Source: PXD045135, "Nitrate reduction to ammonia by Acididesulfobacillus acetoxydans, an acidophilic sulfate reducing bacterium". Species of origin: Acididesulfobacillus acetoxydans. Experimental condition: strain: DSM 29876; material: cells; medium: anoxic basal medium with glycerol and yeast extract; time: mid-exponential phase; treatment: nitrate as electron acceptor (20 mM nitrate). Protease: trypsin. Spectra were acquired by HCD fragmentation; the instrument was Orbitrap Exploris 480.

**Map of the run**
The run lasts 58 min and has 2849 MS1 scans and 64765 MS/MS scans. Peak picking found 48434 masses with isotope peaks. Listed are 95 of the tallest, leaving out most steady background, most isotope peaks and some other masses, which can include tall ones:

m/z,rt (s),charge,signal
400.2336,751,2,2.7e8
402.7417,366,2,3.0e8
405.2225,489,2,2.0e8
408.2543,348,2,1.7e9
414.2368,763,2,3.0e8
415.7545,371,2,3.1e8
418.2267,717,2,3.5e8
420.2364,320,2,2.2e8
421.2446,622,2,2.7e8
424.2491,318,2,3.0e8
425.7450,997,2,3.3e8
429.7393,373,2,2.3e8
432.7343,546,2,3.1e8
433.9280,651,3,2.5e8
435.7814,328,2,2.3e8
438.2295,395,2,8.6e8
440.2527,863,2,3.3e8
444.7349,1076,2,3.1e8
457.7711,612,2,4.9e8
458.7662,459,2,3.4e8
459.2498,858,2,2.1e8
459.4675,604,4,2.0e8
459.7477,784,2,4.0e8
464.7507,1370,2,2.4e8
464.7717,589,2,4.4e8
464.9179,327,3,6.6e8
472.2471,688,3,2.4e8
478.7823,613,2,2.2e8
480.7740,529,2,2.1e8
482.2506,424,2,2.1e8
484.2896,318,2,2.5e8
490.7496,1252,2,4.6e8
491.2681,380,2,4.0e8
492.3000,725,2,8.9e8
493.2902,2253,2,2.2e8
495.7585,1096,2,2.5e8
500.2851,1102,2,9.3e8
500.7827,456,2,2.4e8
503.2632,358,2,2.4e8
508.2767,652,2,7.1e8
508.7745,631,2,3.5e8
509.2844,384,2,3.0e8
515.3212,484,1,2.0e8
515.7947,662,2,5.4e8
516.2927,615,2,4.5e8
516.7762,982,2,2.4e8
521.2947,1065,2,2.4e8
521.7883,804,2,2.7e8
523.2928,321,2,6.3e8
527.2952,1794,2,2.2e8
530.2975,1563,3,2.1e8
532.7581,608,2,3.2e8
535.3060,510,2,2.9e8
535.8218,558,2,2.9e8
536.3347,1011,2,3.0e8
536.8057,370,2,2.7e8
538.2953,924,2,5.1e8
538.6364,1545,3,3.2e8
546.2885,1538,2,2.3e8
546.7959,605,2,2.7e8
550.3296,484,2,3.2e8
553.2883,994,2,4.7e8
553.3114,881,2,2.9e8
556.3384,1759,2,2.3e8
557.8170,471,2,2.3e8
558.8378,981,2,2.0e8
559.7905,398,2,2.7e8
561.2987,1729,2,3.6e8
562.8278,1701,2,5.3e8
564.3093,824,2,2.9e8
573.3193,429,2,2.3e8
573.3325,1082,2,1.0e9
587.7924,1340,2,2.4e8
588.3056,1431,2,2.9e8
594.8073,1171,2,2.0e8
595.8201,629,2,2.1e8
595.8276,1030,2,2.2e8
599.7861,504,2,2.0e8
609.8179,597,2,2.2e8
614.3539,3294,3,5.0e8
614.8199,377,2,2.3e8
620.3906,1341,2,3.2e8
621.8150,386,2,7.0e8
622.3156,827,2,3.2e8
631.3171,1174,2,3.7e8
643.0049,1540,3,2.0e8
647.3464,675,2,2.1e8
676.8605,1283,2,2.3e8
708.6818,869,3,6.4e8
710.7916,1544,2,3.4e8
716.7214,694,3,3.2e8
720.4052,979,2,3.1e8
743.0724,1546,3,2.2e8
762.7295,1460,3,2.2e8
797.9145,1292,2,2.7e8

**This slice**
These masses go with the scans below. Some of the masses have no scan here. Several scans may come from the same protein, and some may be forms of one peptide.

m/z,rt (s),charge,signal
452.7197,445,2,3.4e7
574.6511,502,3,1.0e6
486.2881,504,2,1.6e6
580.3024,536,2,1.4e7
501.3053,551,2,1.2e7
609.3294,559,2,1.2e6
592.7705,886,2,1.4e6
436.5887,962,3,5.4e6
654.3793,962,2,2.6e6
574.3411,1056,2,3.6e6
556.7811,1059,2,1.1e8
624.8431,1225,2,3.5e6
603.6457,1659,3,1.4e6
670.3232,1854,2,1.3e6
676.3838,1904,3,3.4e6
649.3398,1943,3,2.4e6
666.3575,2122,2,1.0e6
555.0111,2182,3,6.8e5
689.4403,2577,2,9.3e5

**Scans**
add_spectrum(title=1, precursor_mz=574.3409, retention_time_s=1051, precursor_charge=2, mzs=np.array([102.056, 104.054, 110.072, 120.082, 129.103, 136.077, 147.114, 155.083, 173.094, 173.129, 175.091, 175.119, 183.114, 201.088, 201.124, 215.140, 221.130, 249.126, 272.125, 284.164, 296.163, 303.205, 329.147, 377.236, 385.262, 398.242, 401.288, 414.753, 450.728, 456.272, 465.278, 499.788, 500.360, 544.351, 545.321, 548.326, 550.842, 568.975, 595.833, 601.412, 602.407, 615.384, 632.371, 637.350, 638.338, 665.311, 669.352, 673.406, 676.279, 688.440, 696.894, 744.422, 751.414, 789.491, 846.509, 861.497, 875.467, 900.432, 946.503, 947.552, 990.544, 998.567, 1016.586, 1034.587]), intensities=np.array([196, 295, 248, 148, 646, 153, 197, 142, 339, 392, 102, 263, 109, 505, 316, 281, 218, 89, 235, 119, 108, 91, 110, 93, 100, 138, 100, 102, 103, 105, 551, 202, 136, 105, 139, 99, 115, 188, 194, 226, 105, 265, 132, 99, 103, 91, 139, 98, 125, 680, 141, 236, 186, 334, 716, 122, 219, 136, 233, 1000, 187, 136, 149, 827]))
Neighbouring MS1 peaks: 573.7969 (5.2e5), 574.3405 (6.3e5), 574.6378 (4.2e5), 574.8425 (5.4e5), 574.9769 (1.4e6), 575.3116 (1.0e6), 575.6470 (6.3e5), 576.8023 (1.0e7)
Top hit: ISTGTSTVLIR - 0.99
Annotated peaks: 947.552 y9, 1034.587 y10, 846.509 y8, 688.440 y6, 465.278 y9-H2O++, 173.129 a2, 789.491 y7, 201.124 b2, 175.119 y1, 601.412 y5, 1016.586 y10-H2O, 500.360 y4, 284.164 b3-H2O, 183.114 b2-H2O, 414.753 y8-H2O++, 401.288 y3

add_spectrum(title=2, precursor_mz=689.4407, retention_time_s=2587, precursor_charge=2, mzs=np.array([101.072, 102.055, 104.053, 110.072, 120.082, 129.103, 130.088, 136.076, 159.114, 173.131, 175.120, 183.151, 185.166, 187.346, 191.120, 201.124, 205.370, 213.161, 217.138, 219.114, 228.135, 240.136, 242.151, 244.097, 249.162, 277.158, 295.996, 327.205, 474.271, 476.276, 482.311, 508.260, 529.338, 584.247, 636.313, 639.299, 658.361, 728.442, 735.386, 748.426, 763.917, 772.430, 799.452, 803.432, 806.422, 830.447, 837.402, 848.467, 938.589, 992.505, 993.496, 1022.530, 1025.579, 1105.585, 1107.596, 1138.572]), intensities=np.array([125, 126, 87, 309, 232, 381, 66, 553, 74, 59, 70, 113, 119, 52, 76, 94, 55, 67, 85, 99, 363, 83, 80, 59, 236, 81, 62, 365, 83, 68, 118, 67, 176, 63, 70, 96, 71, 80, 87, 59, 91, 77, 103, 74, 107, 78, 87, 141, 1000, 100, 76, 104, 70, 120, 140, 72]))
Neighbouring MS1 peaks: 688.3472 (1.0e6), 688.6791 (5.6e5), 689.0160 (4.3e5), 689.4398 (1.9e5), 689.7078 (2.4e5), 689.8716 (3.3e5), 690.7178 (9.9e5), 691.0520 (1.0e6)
Top hit: LNVIPLFVPPLR - 0.99
Annotated peaks: 938.589 y8, 327.205 b3, 228.135 b2, 120.082 F immonium, 482.311 y4, 728.442 y6, 175.120 y1

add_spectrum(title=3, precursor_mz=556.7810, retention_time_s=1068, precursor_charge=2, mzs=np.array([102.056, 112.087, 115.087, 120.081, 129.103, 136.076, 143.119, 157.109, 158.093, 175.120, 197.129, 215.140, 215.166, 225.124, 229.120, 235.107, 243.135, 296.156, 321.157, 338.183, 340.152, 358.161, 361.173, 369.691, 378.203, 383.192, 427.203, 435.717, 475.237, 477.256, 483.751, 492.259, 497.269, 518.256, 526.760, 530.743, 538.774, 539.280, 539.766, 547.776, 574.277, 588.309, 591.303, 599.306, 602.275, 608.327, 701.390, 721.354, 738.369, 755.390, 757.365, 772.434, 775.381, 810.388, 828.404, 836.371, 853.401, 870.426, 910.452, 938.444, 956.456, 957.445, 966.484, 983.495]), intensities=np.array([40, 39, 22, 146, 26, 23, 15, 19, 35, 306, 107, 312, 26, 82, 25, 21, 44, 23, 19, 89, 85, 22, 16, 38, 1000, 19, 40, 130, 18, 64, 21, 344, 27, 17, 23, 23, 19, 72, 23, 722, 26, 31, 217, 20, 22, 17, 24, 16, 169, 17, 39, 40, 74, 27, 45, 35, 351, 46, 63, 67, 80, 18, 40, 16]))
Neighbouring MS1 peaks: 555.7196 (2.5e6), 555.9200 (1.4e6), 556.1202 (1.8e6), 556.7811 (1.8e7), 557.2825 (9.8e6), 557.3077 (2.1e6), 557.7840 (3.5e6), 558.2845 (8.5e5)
Top hit: ELDFNRYR - 0.99
Annotated peaks: 378.203 y5++, 547.776 prec-H2O++, 853.401 y6-NH3, 492.259 y7++, 215.140 a2, 175.120 y1, 591.303 y4-NH3, 738.369 y5-NH3, 120.081 F immonium, 435.717 y6++, 338.183 y2, 340.152 b3-H2O, 225.124 b2-H2O, 775.381 b6, 938.444 b7, 477.256 y3-NH3, 910.452 a7, 870.426 y6, 243.135 b2, 427.203 y6-NH3++, 966.484 y7-NH3, 102.056 a1, 757.365 b6-H2O, 112.087 R-NH3 immonium, 369.691 y5-NH3++, 158.093 y1-NH3, 229.120 int LD, 136.076 Y immonium, 296.156 y4-NH3++, 358.161 b3, 157.109 y1-H2O, 321.157 y2-NH3, 608.327 y4

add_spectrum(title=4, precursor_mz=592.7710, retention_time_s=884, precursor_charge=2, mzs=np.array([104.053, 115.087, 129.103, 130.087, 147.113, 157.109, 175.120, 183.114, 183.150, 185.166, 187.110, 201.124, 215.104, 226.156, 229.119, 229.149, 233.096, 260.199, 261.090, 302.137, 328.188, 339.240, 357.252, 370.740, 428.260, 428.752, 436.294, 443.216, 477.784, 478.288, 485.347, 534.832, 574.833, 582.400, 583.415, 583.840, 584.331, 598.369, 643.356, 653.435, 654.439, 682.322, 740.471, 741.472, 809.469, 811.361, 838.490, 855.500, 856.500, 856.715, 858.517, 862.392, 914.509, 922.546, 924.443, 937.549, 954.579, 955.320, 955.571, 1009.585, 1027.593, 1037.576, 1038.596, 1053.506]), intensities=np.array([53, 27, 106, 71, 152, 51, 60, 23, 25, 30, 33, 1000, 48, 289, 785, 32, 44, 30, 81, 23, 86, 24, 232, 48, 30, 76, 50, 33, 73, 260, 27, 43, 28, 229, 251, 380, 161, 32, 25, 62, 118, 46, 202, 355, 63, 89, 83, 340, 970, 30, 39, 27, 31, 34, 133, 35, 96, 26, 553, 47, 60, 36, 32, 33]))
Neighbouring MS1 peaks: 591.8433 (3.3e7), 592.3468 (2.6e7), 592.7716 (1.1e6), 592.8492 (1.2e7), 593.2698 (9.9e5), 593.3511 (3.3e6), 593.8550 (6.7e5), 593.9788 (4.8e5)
Top hit: MEIEENTYR - 0.90
Annotated peaks: 924.443 y7, 811.361 y6, 261.090 b2, 175.120 y1, 104.053 M immonium, 157.109 y1-H2O, 682.322 y5, 233.096 a2, 1053.506 y8
Probably mixed in: DLVDSAPKPIK/2 at m/z 591.84, with 147.113 y1, 229.119 b2, 260.199 y2, 328.188 b3, 357.252 y3, 443.216 b4, 485.347 y4, 582.400 y5, 653.435 y6, 740.471 y7, 855.500 y8

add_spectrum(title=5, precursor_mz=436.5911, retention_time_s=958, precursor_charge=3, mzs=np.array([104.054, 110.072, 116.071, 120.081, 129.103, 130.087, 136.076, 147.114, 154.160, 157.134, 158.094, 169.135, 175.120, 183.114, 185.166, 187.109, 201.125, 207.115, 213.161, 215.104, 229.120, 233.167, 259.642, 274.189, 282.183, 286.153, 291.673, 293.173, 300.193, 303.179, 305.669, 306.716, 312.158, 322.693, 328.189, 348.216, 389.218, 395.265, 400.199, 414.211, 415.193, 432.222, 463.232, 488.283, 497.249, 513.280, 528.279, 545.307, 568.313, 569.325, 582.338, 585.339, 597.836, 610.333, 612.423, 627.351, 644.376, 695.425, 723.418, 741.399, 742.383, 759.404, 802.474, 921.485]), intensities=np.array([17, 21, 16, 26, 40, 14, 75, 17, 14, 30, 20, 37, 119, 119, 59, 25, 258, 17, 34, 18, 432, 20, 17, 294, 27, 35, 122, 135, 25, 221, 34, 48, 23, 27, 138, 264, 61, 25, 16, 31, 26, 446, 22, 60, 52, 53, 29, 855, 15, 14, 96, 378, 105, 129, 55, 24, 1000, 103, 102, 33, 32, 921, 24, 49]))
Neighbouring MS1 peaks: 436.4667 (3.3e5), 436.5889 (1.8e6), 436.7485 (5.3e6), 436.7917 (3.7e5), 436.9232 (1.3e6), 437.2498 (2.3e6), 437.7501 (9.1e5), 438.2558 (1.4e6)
Top hit: IGGREPIPVDVR - 0.99
Annotated peaks: 585.339 y5, 274.189 y2, 293.173 y5++, 610.333 b6, 175.120 y1, 597.836 y11++, 695.425 a7, 723.418 b7, 582.338 a6, 389.218 y3, 488.283 y4, 513.280 b5, 305.669 b6++, 312.158 int PVD, 158.094 y1-NH3, 400.199 int GGRE, 568.313 y5-NH3, 569.325 y10++
Probably mixed in: LDVLEQR/2 at m/z 436.75, with 229.120 b2, 303.179 y2, 328.189 b3, 432.222 y3, 545.307 y4, 644.376 y5, 759.404 y6

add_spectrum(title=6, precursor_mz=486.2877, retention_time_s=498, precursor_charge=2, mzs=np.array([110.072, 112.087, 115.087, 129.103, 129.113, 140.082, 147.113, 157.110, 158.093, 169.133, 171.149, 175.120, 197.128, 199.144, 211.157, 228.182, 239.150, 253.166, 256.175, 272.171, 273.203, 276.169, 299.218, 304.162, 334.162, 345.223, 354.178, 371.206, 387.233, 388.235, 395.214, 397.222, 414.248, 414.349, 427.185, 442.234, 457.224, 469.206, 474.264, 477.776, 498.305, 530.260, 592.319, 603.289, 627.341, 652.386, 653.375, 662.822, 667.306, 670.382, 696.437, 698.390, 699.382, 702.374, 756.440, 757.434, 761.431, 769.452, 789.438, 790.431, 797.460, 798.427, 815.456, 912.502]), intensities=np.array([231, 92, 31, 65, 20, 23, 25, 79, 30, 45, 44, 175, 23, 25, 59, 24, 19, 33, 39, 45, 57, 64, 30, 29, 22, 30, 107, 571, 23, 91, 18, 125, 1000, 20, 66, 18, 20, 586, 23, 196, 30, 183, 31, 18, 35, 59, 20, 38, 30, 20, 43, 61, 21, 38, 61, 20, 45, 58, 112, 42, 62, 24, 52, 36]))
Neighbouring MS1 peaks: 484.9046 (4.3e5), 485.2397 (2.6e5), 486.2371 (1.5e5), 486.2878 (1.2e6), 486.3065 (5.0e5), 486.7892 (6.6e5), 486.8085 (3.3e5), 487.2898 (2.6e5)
Top hit: RLVEEAVR - 0.99
Annotated peaks: 477.776 prec-NH3++, 175.120 y1, 112.087 R-NH3 immonium, 157.110 y1-H2O, 797.460 b7, 698.390 b6, 769.452 a7, 815.456 y7, 256.175 y2-H2O, 702.374 y6, 627.341 b5, 253.166 b2-NH3, 158.093 y1-NH3, 498.305 b4, 345.223 y3, 798.427 y7-NH3, 474.264 y4, 129.113 a1, 670.382 a6

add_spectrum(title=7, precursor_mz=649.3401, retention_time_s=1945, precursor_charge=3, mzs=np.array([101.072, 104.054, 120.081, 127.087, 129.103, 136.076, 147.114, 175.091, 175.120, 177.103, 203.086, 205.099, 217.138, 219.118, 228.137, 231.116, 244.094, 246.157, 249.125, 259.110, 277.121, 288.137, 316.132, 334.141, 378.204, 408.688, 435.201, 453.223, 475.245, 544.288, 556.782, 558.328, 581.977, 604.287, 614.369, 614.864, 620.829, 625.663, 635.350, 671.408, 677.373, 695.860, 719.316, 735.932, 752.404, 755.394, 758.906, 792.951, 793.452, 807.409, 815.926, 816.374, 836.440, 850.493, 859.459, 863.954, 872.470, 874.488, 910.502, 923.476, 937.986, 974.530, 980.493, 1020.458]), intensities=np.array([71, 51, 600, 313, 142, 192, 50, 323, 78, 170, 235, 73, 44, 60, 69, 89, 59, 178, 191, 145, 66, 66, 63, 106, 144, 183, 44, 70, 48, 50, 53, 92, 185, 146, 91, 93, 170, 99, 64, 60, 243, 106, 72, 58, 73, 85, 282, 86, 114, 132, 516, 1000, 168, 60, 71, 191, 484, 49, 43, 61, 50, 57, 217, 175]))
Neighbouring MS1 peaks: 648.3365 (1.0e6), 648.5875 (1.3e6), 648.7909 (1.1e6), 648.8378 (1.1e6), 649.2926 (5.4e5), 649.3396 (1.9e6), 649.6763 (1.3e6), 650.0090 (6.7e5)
Top hit: AMLNYLKELDFNRYR - 0.99
Annotated peaks: 120.081 F immonium, 815.926 y12++, 872.470 y13++, 175.091 a2, 758.906 y11++, 677.373 y10++, 203.086 b2, 136.076 Y immonium, 863.954 y13-NH3++, 581.977 y13+++, 620.829 y9++, 378.204 y5++, 807.409 y12-NH3++, 625.663 y14+++, 755.394 y5, 175.120 y1, 228.137 int LN, 556.782 y8++, 104.054 M immonium, 937.986 y14++, 544.288 y12+++
Probably mixed in: EFGFPDEWNR/2 at m/z 648.79, with 277.121 b2, 334.141 b3, 475.245 y3, 604.287 y4, 719.316 y5, 816.374 y6, 1020.458 y8

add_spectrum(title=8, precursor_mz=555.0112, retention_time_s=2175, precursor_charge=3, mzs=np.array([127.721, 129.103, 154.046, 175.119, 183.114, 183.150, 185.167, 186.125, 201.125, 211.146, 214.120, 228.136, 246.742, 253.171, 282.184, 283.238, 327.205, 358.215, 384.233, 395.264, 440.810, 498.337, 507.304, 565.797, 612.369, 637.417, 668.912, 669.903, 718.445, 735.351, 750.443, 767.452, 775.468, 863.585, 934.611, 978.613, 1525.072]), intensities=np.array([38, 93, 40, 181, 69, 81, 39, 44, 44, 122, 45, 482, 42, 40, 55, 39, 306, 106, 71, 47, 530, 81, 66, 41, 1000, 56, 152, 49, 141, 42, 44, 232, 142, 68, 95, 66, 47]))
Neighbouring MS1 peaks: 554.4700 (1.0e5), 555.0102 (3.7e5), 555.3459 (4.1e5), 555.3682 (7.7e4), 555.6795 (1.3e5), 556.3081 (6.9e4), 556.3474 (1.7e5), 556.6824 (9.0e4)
Relative to scan 2, the neutral mass is about 285.14 Da heavier. Recurring here: scan 2's b2, b3 and y1. Shifted by that mass: that scan's y4 to 767.452 (y6 here).
Top hit: LNVIPLFVPPLRER - 0.99
Annotated peaks: 612.369 y10++, 228.136 b2, 327.205 b3, 767.452 y6, 175.119 y1, 668.912 y11++, 775.468 y13++, 718.445 y12++, 211.146 int IP, 358.215 int PLF, 183.150 int IP-CO, 384.233 y6++, 507.304 y8++, 214.120 int NV, 186.125 int NV-CO

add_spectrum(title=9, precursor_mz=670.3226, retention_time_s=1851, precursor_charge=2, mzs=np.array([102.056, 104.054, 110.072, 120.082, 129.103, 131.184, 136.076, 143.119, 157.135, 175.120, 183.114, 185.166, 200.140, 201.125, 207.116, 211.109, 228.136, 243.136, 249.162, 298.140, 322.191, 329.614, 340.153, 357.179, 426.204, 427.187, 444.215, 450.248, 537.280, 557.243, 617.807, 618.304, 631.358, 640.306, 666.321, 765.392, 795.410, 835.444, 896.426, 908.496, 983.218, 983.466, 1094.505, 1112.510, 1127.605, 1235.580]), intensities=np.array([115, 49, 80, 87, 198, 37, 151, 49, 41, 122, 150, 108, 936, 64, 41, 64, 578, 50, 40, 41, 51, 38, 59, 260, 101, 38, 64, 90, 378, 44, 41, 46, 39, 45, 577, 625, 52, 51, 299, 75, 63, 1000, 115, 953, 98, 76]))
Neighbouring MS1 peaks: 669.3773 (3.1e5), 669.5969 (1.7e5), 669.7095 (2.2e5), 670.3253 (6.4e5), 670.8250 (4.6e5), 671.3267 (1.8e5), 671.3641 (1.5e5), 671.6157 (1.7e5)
Top hit: NLESMVESGAFR - 0.99
Annotated peaks: 983.466 y9, 1112.510 y10, 200.140 a2, 765.392 y7, 228.136 b2, 666.321 y6, 537.280 y5, 896.426 y8, 357.179 b3, 175.120 y1, 102.056 E immonium, 1094.505 y10-H2O, 426.204 b4-H2O, 450.248 y4, 120.082 F immonium, 211.109 b2-NH3, 444.215 b4, 340.153 b3-NH3, 322.191 y2, 243.136 int LE, 104.054 M immonium, 557.243 b5-H2O, 427.187 b4-NH3

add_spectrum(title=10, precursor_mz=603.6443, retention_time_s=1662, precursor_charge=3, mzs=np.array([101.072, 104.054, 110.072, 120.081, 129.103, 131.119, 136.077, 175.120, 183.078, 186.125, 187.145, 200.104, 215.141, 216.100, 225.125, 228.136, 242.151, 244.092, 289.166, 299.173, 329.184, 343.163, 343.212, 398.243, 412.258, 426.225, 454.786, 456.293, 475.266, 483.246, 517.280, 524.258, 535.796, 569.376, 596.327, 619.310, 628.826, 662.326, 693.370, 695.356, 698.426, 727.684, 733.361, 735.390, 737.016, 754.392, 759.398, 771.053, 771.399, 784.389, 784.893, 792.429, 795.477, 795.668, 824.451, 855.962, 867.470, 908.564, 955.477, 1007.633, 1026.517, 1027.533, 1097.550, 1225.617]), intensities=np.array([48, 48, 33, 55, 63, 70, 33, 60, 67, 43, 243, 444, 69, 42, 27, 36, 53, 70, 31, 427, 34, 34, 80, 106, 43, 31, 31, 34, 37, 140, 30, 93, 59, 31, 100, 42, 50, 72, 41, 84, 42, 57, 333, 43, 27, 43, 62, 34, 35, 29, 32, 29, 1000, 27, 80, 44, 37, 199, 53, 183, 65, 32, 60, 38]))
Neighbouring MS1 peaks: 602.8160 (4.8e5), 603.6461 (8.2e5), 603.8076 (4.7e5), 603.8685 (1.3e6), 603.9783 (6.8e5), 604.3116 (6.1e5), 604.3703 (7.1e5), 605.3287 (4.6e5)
Top hit: LQDQVQAAMEVIGHNR - 0.99
Annotated peaks: 483.246 y4, 596.327 y5, 824.451 y7, 1026.517 y9, 175.120 y1, 1097.550 y10, 242.151 b2, 955.477 y8, 104.054 M immonium, 101.072 Q immonium, 1225.617 y11, 329.184 a3, 110.072 H immonium, 784.893 y14++ iso1, 289.166 y2, 426.225 y3, 784.389 y14++, 225.125 b2-NH3
Probably mixed in: AQVLPELIPAR/2 at m/z 603.87, with 200.104 b2, 299.173 b3, 343.212 y3, 412.258 b4, 456.293 y4, 569.376 y5, 698.426 y6, 795.477 y7, 908.564 y8, 1007.633 y9

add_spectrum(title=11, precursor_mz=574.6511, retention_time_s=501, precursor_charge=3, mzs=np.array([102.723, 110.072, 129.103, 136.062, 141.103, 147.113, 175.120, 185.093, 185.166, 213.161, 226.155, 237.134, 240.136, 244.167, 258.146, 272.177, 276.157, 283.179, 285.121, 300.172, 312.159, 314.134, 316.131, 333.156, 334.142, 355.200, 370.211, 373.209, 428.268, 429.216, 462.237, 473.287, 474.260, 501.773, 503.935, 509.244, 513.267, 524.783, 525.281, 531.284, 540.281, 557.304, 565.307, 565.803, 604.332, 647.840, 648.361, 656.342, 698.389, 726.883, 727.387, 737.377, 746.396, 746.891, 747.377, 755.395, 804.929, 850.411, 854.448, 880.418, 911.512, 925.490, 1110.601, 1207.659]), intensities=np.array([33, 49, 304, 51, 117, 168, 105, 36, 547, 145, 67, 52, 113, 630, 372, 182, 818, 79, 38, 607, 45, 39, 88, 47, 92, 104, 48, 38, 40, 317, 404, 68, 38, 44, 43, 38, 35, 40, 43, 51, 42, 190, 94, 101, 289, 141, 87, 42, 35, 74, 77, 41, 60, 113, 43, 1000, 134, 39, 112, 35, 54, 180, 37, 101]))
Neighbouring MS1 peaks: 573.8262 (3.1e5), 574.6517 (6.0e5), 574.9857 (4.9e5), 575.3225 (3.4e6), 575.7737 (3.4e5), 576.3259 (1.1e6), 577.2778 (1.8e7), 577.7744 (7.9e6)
Top hit: LVGGTSPGKAGTEVHGVR - 0.99
Annotated peaks: 755.395 y16++, 185.166 a2, 604.332 y12++, 925.490 y9, 213.161 b2, 804.929 y17++, 854.448 y8, 175.120 y1, 1207.659 y12, 283.179 int PGK, 727.387 y15++ iso1, 726.883 y15++, 746.396 y16-H2O++, 110.072 H immonium, 370.211 int SPGK, 503.935 y16+++, 1110.601 y11

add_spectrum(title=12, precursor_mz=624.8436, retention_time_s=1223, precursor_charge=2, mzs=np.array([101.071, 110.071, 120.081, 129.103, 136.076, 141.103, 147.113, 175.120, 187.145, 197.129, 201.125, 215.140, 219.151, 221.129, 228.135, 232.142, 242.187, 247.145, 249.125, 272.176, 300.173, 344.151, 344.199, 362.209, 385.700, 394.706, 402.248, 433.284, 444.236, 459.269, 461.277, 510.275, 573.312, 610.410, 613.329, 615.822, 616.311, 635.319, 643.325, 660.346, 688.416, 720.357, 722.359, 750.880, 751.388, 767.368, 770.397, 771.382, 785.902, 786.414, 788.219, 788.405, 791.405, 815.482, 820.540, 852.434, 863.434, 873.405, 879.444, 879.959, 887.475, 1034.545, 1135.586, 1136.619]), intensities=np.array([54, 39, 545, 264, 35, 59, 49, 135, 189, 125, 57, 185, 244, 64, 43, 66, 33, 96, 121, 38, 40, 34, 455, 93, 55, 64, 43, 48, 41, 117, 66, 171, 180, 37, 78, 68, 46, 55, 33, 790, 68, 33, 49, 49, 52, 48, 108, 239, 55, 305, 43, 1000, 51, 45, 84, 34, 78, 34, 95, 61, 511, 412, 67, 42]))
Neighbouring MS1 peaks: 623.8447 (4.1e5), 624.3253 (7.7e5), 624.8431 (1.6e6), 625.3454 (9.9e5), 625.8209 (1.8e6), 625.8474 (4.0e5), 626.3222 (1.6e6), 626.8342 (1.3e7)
Top hit: LTFVQSNGGIGR - 0.99
Annotated peaks: 788.405 y8, 660.346 y7, 120.081 F immonium, 887.475 y9, 344.199 b3-H2O, 1034.545 y10, 219.151 int FV-CO, 771.382 y8-NH3, 187.145 a2, 215.140 b2, 573.312 y6, 175.120 y1, 197.129 b2-H2O, 249.125 int TF, 459.269 y5, 770.397 y8-H2O, 247.145 int FV, 362.209 b3, 1135.586 y11, 461.277 b4, 232.142 y2, 394.706 y8++, 221.129 int TF-CO, 385.700 y8-H2O++, 101.071 Q immonium, 433.284 a4, 402.248 y4, 228.135 int VQ, 444.236 y9++, 643.325 y7-NH3

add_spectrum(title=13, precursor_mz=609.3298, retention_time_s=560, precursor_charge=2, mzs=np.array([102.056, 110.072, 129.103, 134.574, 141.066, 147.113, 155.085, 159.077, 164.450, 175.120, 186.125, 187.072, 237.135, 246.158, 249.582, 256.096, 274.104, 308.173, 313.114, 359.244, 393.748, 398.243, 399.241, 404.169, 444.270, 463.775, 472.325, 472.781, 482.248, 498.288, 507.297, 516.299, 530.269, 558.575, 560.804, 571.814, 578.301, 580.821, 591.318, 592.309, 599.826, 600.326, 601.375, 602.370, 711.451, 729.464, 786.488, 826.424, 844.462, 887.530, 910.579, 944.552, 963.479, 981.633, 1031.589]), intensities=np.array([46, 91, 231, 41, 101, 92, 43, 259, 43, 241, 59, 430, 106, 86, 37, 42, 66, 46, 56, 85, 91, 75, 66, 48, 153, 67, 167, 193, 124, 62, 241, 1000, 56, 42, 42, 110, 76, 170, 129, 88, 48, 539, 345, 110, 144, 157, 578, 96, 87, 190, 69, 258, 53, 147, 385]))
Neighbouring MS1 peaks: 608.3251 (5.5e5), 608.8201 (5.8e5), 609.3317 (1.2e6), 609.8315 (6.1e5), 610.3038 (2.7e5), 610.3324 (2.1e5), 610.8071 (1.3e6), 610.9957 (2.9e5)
Top hit: GESGTGKELLAR - 0.95
Annotated peaks: 516.299 y10++, 786.488 y7, 600.326 prec-H2O++, 187.072 b2, 1031.589 y10, 601.375 y5, 159.077 a2, 944.552 y9, 175.120 y1, 507.297 y10-H2O++, 472.781 y9++, 887.530 y8, 580.821 y11++, 472.325 y4, 729.464 y6, 444.270 y8++, 711.451 y6-H2O, 571.814 y11-H2O++, 393.748 y7++, 246.158 y2, 359.244 y3, 463.775 y9-H2O++, 274.104 b3, 186.125 int GK, 313.114 b4-H2O, 102.056 E immonium, 256.096 b3-H2O

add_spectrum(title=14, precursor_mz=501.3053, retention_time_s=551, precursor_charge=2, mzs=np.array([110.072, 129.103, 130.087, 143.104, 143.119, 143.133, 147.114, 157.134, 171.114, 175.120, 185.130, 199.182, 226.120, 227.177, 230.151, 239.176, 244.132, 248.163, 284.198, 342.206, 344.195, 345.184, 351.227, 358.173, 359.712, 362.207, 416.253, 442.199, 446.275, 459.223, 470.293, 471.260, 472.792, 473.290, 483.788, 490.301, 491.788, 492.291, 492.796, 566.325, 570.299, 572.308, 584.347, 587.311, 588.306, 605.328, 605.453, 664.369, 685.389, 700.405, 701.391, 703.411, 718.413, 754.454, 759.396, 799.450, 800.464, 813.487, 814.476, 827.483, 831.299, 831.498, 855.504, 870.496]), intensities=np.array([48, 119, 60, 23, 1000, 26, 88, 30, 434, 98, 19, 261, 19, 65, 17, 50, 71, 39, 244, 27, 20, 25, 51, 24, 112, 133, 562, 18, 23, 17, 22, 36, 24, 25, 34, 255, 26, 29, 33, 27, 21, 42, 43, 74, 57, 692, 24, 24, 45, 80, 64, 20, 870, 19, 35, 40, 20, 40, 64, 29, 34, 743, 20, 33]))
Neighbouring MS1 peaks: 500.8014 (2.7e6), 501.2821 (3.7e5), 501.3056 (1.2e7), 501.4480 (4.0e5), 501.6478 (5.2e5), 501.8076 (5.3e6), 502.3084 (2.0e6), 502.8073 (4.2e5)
Top hit: GILIDKNTK - 0.99
Annotated peaks: 143.119 a2, 718.413 y6, 831.498 y7, 605.328 y5, 416.253 y7++, 171.114 b2, 199.182 int IL-CO, 490.301 y4, 284.198 b3, 362.207 y3, 129.103 y1-H2O, 359.712 y6++, 147.114 y1, 700.405 y6-H2O, 244.132 int DK, 227.177 int IL, 814.476 y7-NH3, 701.391 y6-NH3, 130.087 y1-NH3, 588.306 y5-NH3, 813.487 y7-H2O, 248.163 y2, 471.260 int IDKN, 492.796 prec-NH3++, 342.206 int LID, 473.290 y8++ iso1, 472.792 y8++, 358.173 int DKN, 855.504 b8, 344.195 y3-H2O, 754.454 b7, 230.151 y2-H2O, 459.223 int DKNT

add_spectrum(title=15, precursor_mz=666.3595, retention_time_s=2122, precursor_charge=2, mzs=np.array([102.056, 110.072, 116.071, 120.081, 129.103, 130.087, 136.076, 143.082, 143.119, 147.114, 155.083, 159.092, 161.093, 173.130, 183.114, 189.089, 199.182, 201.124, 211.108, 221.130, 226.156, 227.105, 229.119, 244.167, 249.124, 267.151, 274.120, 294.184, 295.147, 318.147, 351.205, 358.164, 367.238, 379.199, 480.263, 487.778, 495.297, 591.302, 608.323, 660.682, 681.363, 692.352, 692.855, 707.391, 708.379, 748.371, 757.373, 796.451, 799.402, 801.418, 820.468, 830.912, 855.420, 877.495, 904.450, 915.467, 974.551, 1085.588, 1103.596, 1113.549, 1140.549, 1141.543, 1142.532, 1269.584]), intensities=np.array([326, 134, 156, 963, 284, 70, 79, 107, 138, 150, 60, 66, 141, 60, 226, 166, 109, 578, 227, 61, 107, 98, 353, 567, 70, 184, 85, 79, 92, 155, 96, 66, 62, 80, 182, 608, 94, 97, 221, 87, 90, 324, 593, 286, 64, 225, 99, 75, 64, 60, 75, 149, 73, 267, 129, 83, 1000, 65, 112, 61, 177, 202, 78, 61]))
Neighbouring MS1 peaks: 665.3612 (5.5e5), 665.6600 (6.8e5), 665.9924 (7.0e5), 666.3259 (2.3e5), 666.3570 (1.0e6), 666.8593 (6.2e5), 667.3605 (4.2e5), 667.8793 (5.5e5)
Top hit: EVEPGLVQWFK - 0.99
Annotated peaks: 974.551 y8, 120.081 F immonium, 487.778 y8++, 201.124 a2, 229.119 b2, 102.056 a1, 707.391 y5, 129.103 y1-H2O, 877.495 y7, 211.108 b2-H2O, 608.323 y4, 480.263 y3, 147.114 y1, 1103.596 y9, 227.105 int EP, 591.302 y4-NH3, 495.297 int PGLVQ, 294.184 y2, 820.468 y6, 130.087 y1-NH3, 358.164 b3, 159.092 W immonium, 1085.588 y9-H2O, 367.238 int PGLV, 155.083 int PG

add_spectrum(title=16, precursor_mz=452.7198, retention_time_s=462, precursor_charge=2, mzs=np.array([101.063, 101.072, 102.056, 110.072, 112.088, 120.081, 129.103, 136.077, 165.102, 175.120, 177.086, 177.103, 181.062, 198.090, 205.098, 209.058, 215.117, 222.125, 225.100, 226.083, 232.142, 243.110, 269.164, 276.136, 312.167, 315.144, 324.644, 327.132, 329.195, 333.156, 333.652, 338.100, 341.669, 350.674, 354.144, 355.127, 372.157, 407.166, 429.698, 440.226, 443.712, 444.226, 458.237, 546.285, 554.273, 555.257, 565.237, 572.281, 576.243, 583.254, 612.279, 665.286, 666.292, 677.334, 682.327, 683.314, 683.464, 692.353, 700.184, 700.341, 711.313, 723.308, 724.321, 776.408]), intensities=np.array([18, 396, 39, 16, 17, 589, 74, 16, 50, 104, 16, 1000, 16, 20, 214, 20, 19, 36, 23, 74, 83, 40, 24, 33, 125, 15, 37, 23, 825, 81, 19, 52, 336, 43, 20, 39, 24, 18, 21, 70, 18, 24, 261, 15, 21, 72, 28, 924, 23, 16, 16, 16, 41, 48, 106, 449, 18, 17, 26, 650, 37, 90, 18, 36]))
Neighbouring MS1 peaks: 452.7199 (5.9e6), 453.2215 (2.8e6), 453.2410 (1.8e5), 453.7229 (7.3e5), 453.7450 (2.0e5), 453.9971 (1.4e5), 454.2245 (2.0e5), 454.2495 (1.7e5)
Top hit: GFQNEPGR - 0.99
Annotated peaks: 177.103 a2, 572.281 y5, 329.195 y3, 700.341 y6, 120.081 F immonium, 683.314 y6-NH3, 101.072 Q immonium, 341.669 y6-H2O++, 458.237 y4, 205.098 b2, 312.167 y3-NH3, 682.327 y6-H2O, 175.120 y1, 232.142 y2, 333.156 b3, 555.257 y5-NH3, 440.226 y4-H2O, 350.674 y6++, 243.110 int QN, 102.056 E immonium, 276.136 int FQ, 576.243 b5, 554.273 y5-H2O, 215.117 y2-NH3, 443.712 prec-H2O++, 112.088 R-NH3 immonium, 315.144 b3-H2O

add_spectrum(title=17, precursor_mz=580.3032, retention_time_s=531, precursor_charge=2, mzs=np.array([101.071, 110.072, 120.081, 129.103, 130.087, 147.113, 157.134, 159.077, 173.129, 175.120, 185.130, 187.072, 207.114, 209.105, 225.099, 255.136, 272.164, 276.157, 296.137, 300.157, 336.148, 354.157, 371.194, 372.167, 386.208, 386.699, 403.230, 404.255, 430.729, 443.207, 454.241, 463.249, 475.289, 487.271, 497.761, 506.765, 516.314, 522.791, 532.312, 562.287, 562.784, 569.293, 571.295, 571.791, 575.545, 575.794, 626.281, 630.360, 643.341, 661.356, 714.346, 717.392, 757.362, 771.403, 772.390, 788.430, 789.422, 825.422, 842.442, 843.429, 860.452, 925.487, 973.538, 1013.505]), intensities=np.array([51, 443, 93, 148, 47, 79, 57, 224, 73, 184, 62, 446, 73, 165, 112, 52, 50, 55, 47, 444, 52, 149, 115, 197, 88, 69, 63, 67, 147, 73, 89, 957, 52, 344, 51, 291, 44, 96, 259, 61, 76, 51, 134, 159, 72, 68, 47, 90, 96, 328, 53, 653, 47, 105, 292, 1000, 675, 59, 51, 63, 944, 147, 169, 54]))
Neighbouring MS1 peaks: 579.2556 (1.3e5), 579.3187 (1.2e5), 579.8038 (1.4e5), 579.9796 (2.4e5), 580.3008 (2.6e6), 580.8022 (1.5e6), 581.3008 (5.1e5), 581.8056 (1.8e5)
Top hit: FSHASNIVER - 0.99
Annotated peaks: 788.430 y7, 463.249 y8++, 717.392 y6, 110.072 H immonium, 506.765 y9++, 159.077 int AS, 372.167 b3, 175.120 y1, 209.105 int HA, 571.791 prec-NH3++, 354.157 b3-H2O, 925.487 y8, 571.295 prec-H2O++, 225.099 int SH, 771.403 y7-NH3, 120.081 F immonium, 630.360 y5, 454.241 y8-H2O++, 386.208 y3-NH3, 207.114 a2, 443.207 b4, 403.230 y3, 497.761 y9-H2O++, 757.362 b7, 296.137 int SHA, 516.314 y4

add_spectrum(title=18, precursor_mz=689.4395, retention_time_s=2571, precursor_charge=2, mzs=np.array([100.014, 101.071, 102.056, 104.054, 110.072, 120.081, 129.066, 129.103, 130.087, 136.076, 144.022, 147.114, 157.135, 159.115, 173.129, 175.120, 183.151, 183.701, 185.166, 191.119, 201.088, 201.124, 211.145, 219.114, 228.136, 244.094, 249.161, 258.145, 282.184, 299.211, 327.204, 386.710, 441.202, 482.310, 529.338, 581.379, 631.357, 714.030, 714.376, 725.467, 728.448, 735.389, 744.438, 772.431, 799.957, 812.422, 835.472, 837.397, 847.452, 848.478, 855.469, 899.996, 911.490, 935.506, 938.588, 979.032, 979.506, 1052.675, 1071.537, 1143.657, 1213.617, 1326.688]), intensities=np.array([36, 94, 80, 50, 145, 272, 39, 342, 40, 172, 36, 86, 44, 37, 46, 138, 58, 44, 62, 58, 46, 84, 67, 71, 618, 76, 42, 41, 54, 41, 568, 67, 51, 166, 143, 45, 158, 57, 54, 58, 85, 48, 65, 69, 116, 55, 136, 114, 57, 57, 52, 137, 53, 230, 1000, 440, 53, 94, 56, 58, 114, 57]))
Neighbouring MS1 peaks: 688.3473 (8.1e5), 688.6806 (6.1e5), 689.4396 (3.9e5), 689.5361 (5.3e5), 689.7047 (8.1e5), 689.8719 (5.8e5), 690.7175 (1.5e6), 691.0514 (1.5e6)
Same precursor as scan 2 and at about the same time. Recurring here: scan 2's b2, b3, y1, y4, y6 and y8.
Top hit: LNVIPLFVPPLR - 0.99
Annotated peaks: 938.588 y8, 228.136 b2, 327.204 b3, 120.081 F immonium, 482.310 y4, 175.120 y1, 728.448 y6, 581.379 y5, 299.211 a3

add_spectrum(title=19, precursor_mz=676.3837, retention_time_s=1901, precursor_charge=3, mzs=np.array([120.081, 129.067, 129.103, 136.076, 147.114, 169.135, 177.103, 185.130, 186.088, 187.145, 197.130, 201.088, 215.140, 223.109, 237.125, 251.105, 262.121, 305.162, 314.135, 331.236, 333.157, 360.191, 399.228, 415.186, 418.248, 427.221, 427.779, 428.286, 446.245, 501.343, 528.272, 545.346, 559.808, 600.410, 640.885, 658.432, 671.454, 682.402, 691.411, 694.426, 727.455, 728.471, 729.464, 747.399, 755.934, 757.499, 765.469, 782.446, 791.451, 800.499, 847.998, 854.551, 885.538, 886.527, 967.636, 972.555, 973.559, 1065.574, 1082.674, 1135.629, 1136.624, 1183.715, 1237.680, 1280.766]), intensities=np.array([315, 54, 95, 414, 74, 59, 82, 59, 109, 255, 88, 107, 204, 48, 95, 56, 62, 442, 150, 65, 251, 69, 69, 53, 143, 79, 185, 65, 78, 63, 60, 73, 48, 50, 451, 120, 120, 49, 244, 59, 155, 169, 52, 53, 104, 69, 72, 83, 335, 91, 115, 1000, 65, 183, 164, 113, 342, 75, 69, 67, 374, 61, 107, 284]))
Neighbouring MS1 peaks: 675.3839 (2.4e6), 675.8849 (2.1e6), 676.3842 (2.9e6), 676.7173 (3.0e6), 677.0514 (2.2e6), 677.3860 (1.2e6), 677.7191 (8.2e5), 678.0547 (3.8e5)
Top hit: AGGFIAETPTDIPVILREK - 0.99
Annotated peaks: 854.551 y7, 640.885 y11++, 305.162 a4, 791.451 y14++, 120.081 F immonium, 1280.766 y11, 333.157 b4, 691.411 y12++, 427.779 y7++, 967.636 y8, 314.135 int PTD, 418.248 a5, 658.432 y5, 847.998 y15++, 186.088 b3, 201.088 int AE, 755.934 y13++, 129.103 y1-H2O, 197.130 int PV, 782.446 y14-H2O++, 427.221 int PTDI, 446.245 b5, 147.114 y1, 545.346 y4, 1082.674 y9, 757.499 y6, 262.121 int GGF, 1183.715 y10, 169.135 int PV-CO, 185.130 int IA, 129.067 b2, 415.186 int TPTD, 682.402 y12-H2O++
Probably mixed in: KPLLGNAAEGNYEAVVALAK/3 at m/z 676.71, with 331.236 y3, 501.343 y5, 600.410 y6, 671.454 y7, 694.426 b7, 765.469 b8, 800.499 y8, 1065.574 b11

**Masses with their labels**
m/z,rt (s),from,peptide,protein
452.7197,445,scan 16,GFQNEPGR,CxxC-x17-CxxC domain protein (A0A8S0XBB4)
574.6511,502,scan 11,LVGGTSPGKAGTEVHGVR,Succinate-CoA ligase (ADP-forming) (A0A8S0W4H0)
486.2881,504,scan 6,RLVEEAVR,RNA polymerase sigma factor 54 interaction domain protein (A0A8S0Y1P5)
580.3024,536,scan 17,FSHASNIVER,Succinate-CoA ligase (ADP-forming) (A0A8S0W4H0)
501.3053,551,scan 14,GILIDKNTK,Succinate-CoA ligase (ADP-forming) (A0A8S0W4H0)
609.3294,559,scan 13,GESGTGKELLAR,RNA polymerase sigma factor 54 interaction domain protein (A0A8S0Y1P5)
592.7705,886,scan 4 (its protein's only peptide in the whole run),MEIEENTYR,Acyl-coenzyme A thioesterase THEM4 (A0A8S0XVZ0) (rests on one peptide)
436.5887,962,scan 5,IGGREPIPVDVR,RNA polymerase sigma factor 54 interaction domain protein (A0A8S0Y1P5)
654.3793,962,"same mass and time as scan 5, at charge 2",IGGREPIPVDVR,RNA polymerase sigma factor 54 interaction domain protein (A0A8S0Y1P5)
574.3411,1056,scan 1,ISTGTSTVLIR,RNA polymerase sigma factor 54 interaction domain protein (A0A8S0Y1P5)
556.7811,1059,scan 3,ELDFNRYR,rpsO
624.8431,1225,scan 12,LTFVQSNGGIGR,Deoxyribonucleoside regulator (A0A8S0WFA6)
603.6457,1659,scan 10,LQDQVQAAMEVIGHNR,RNA polymerase sigma factor 54 interaction domain protein (A0A8S0Y1P5)
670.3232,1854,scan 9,NLESMVESGAFR,RNA polymerase sigma factor 54 interaction domain protein (A0A8S0Y1P5)
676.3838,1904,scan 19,AGGFIAETPTDIPVILREK,Succinate-CoA ligase (ADP-forming) (A0A8S0W4H0)
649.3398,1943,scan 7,AMLNYLKELDFNRYR,rpsO
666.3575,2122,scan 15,EVEPGLVQWFK,RNA polymerase sigma factor 54 interaction domain protein (A0A8S0Y1P5)
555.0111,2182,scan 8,LNVIPLFVPPLRER,RNA polymerase sigma factor 54 interaction domain protein (A0A8S0Y1P5)
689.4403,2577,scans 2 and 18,LNVIPLFVPPLR,RNA polymerase sigma factor 54 interaction domain protein (A0A8S0Y1P5)

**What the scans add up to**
- Scans 1, 2, 5, 6, 8, 9, 10, 13, 15 and 18: 9 peptides of RNA polymerase sigma factor 54 interaction domain protein (DEACI_0392, A0A8S0Y1P5). These scans cover residues 156-171, 185-215, 301-312, 320-331, 338-351 and 376-386 of its 490 residues.
- Scans 3 and 7: 2 peptides of Small ribosomal subunit protein uS15 (rpsO, A0A8S0VY29). These scans cover residues 64-78 of its 88 residues.
- Scans 11, 14, 17 and 19: 4 peptides of Succinate-CoA ligase (ADP-forming) (DEACI_2823, A0A8S0W4H0). These scans cover residues 2-10, 35-52, 253-262 and 277-295 of its 298 residues.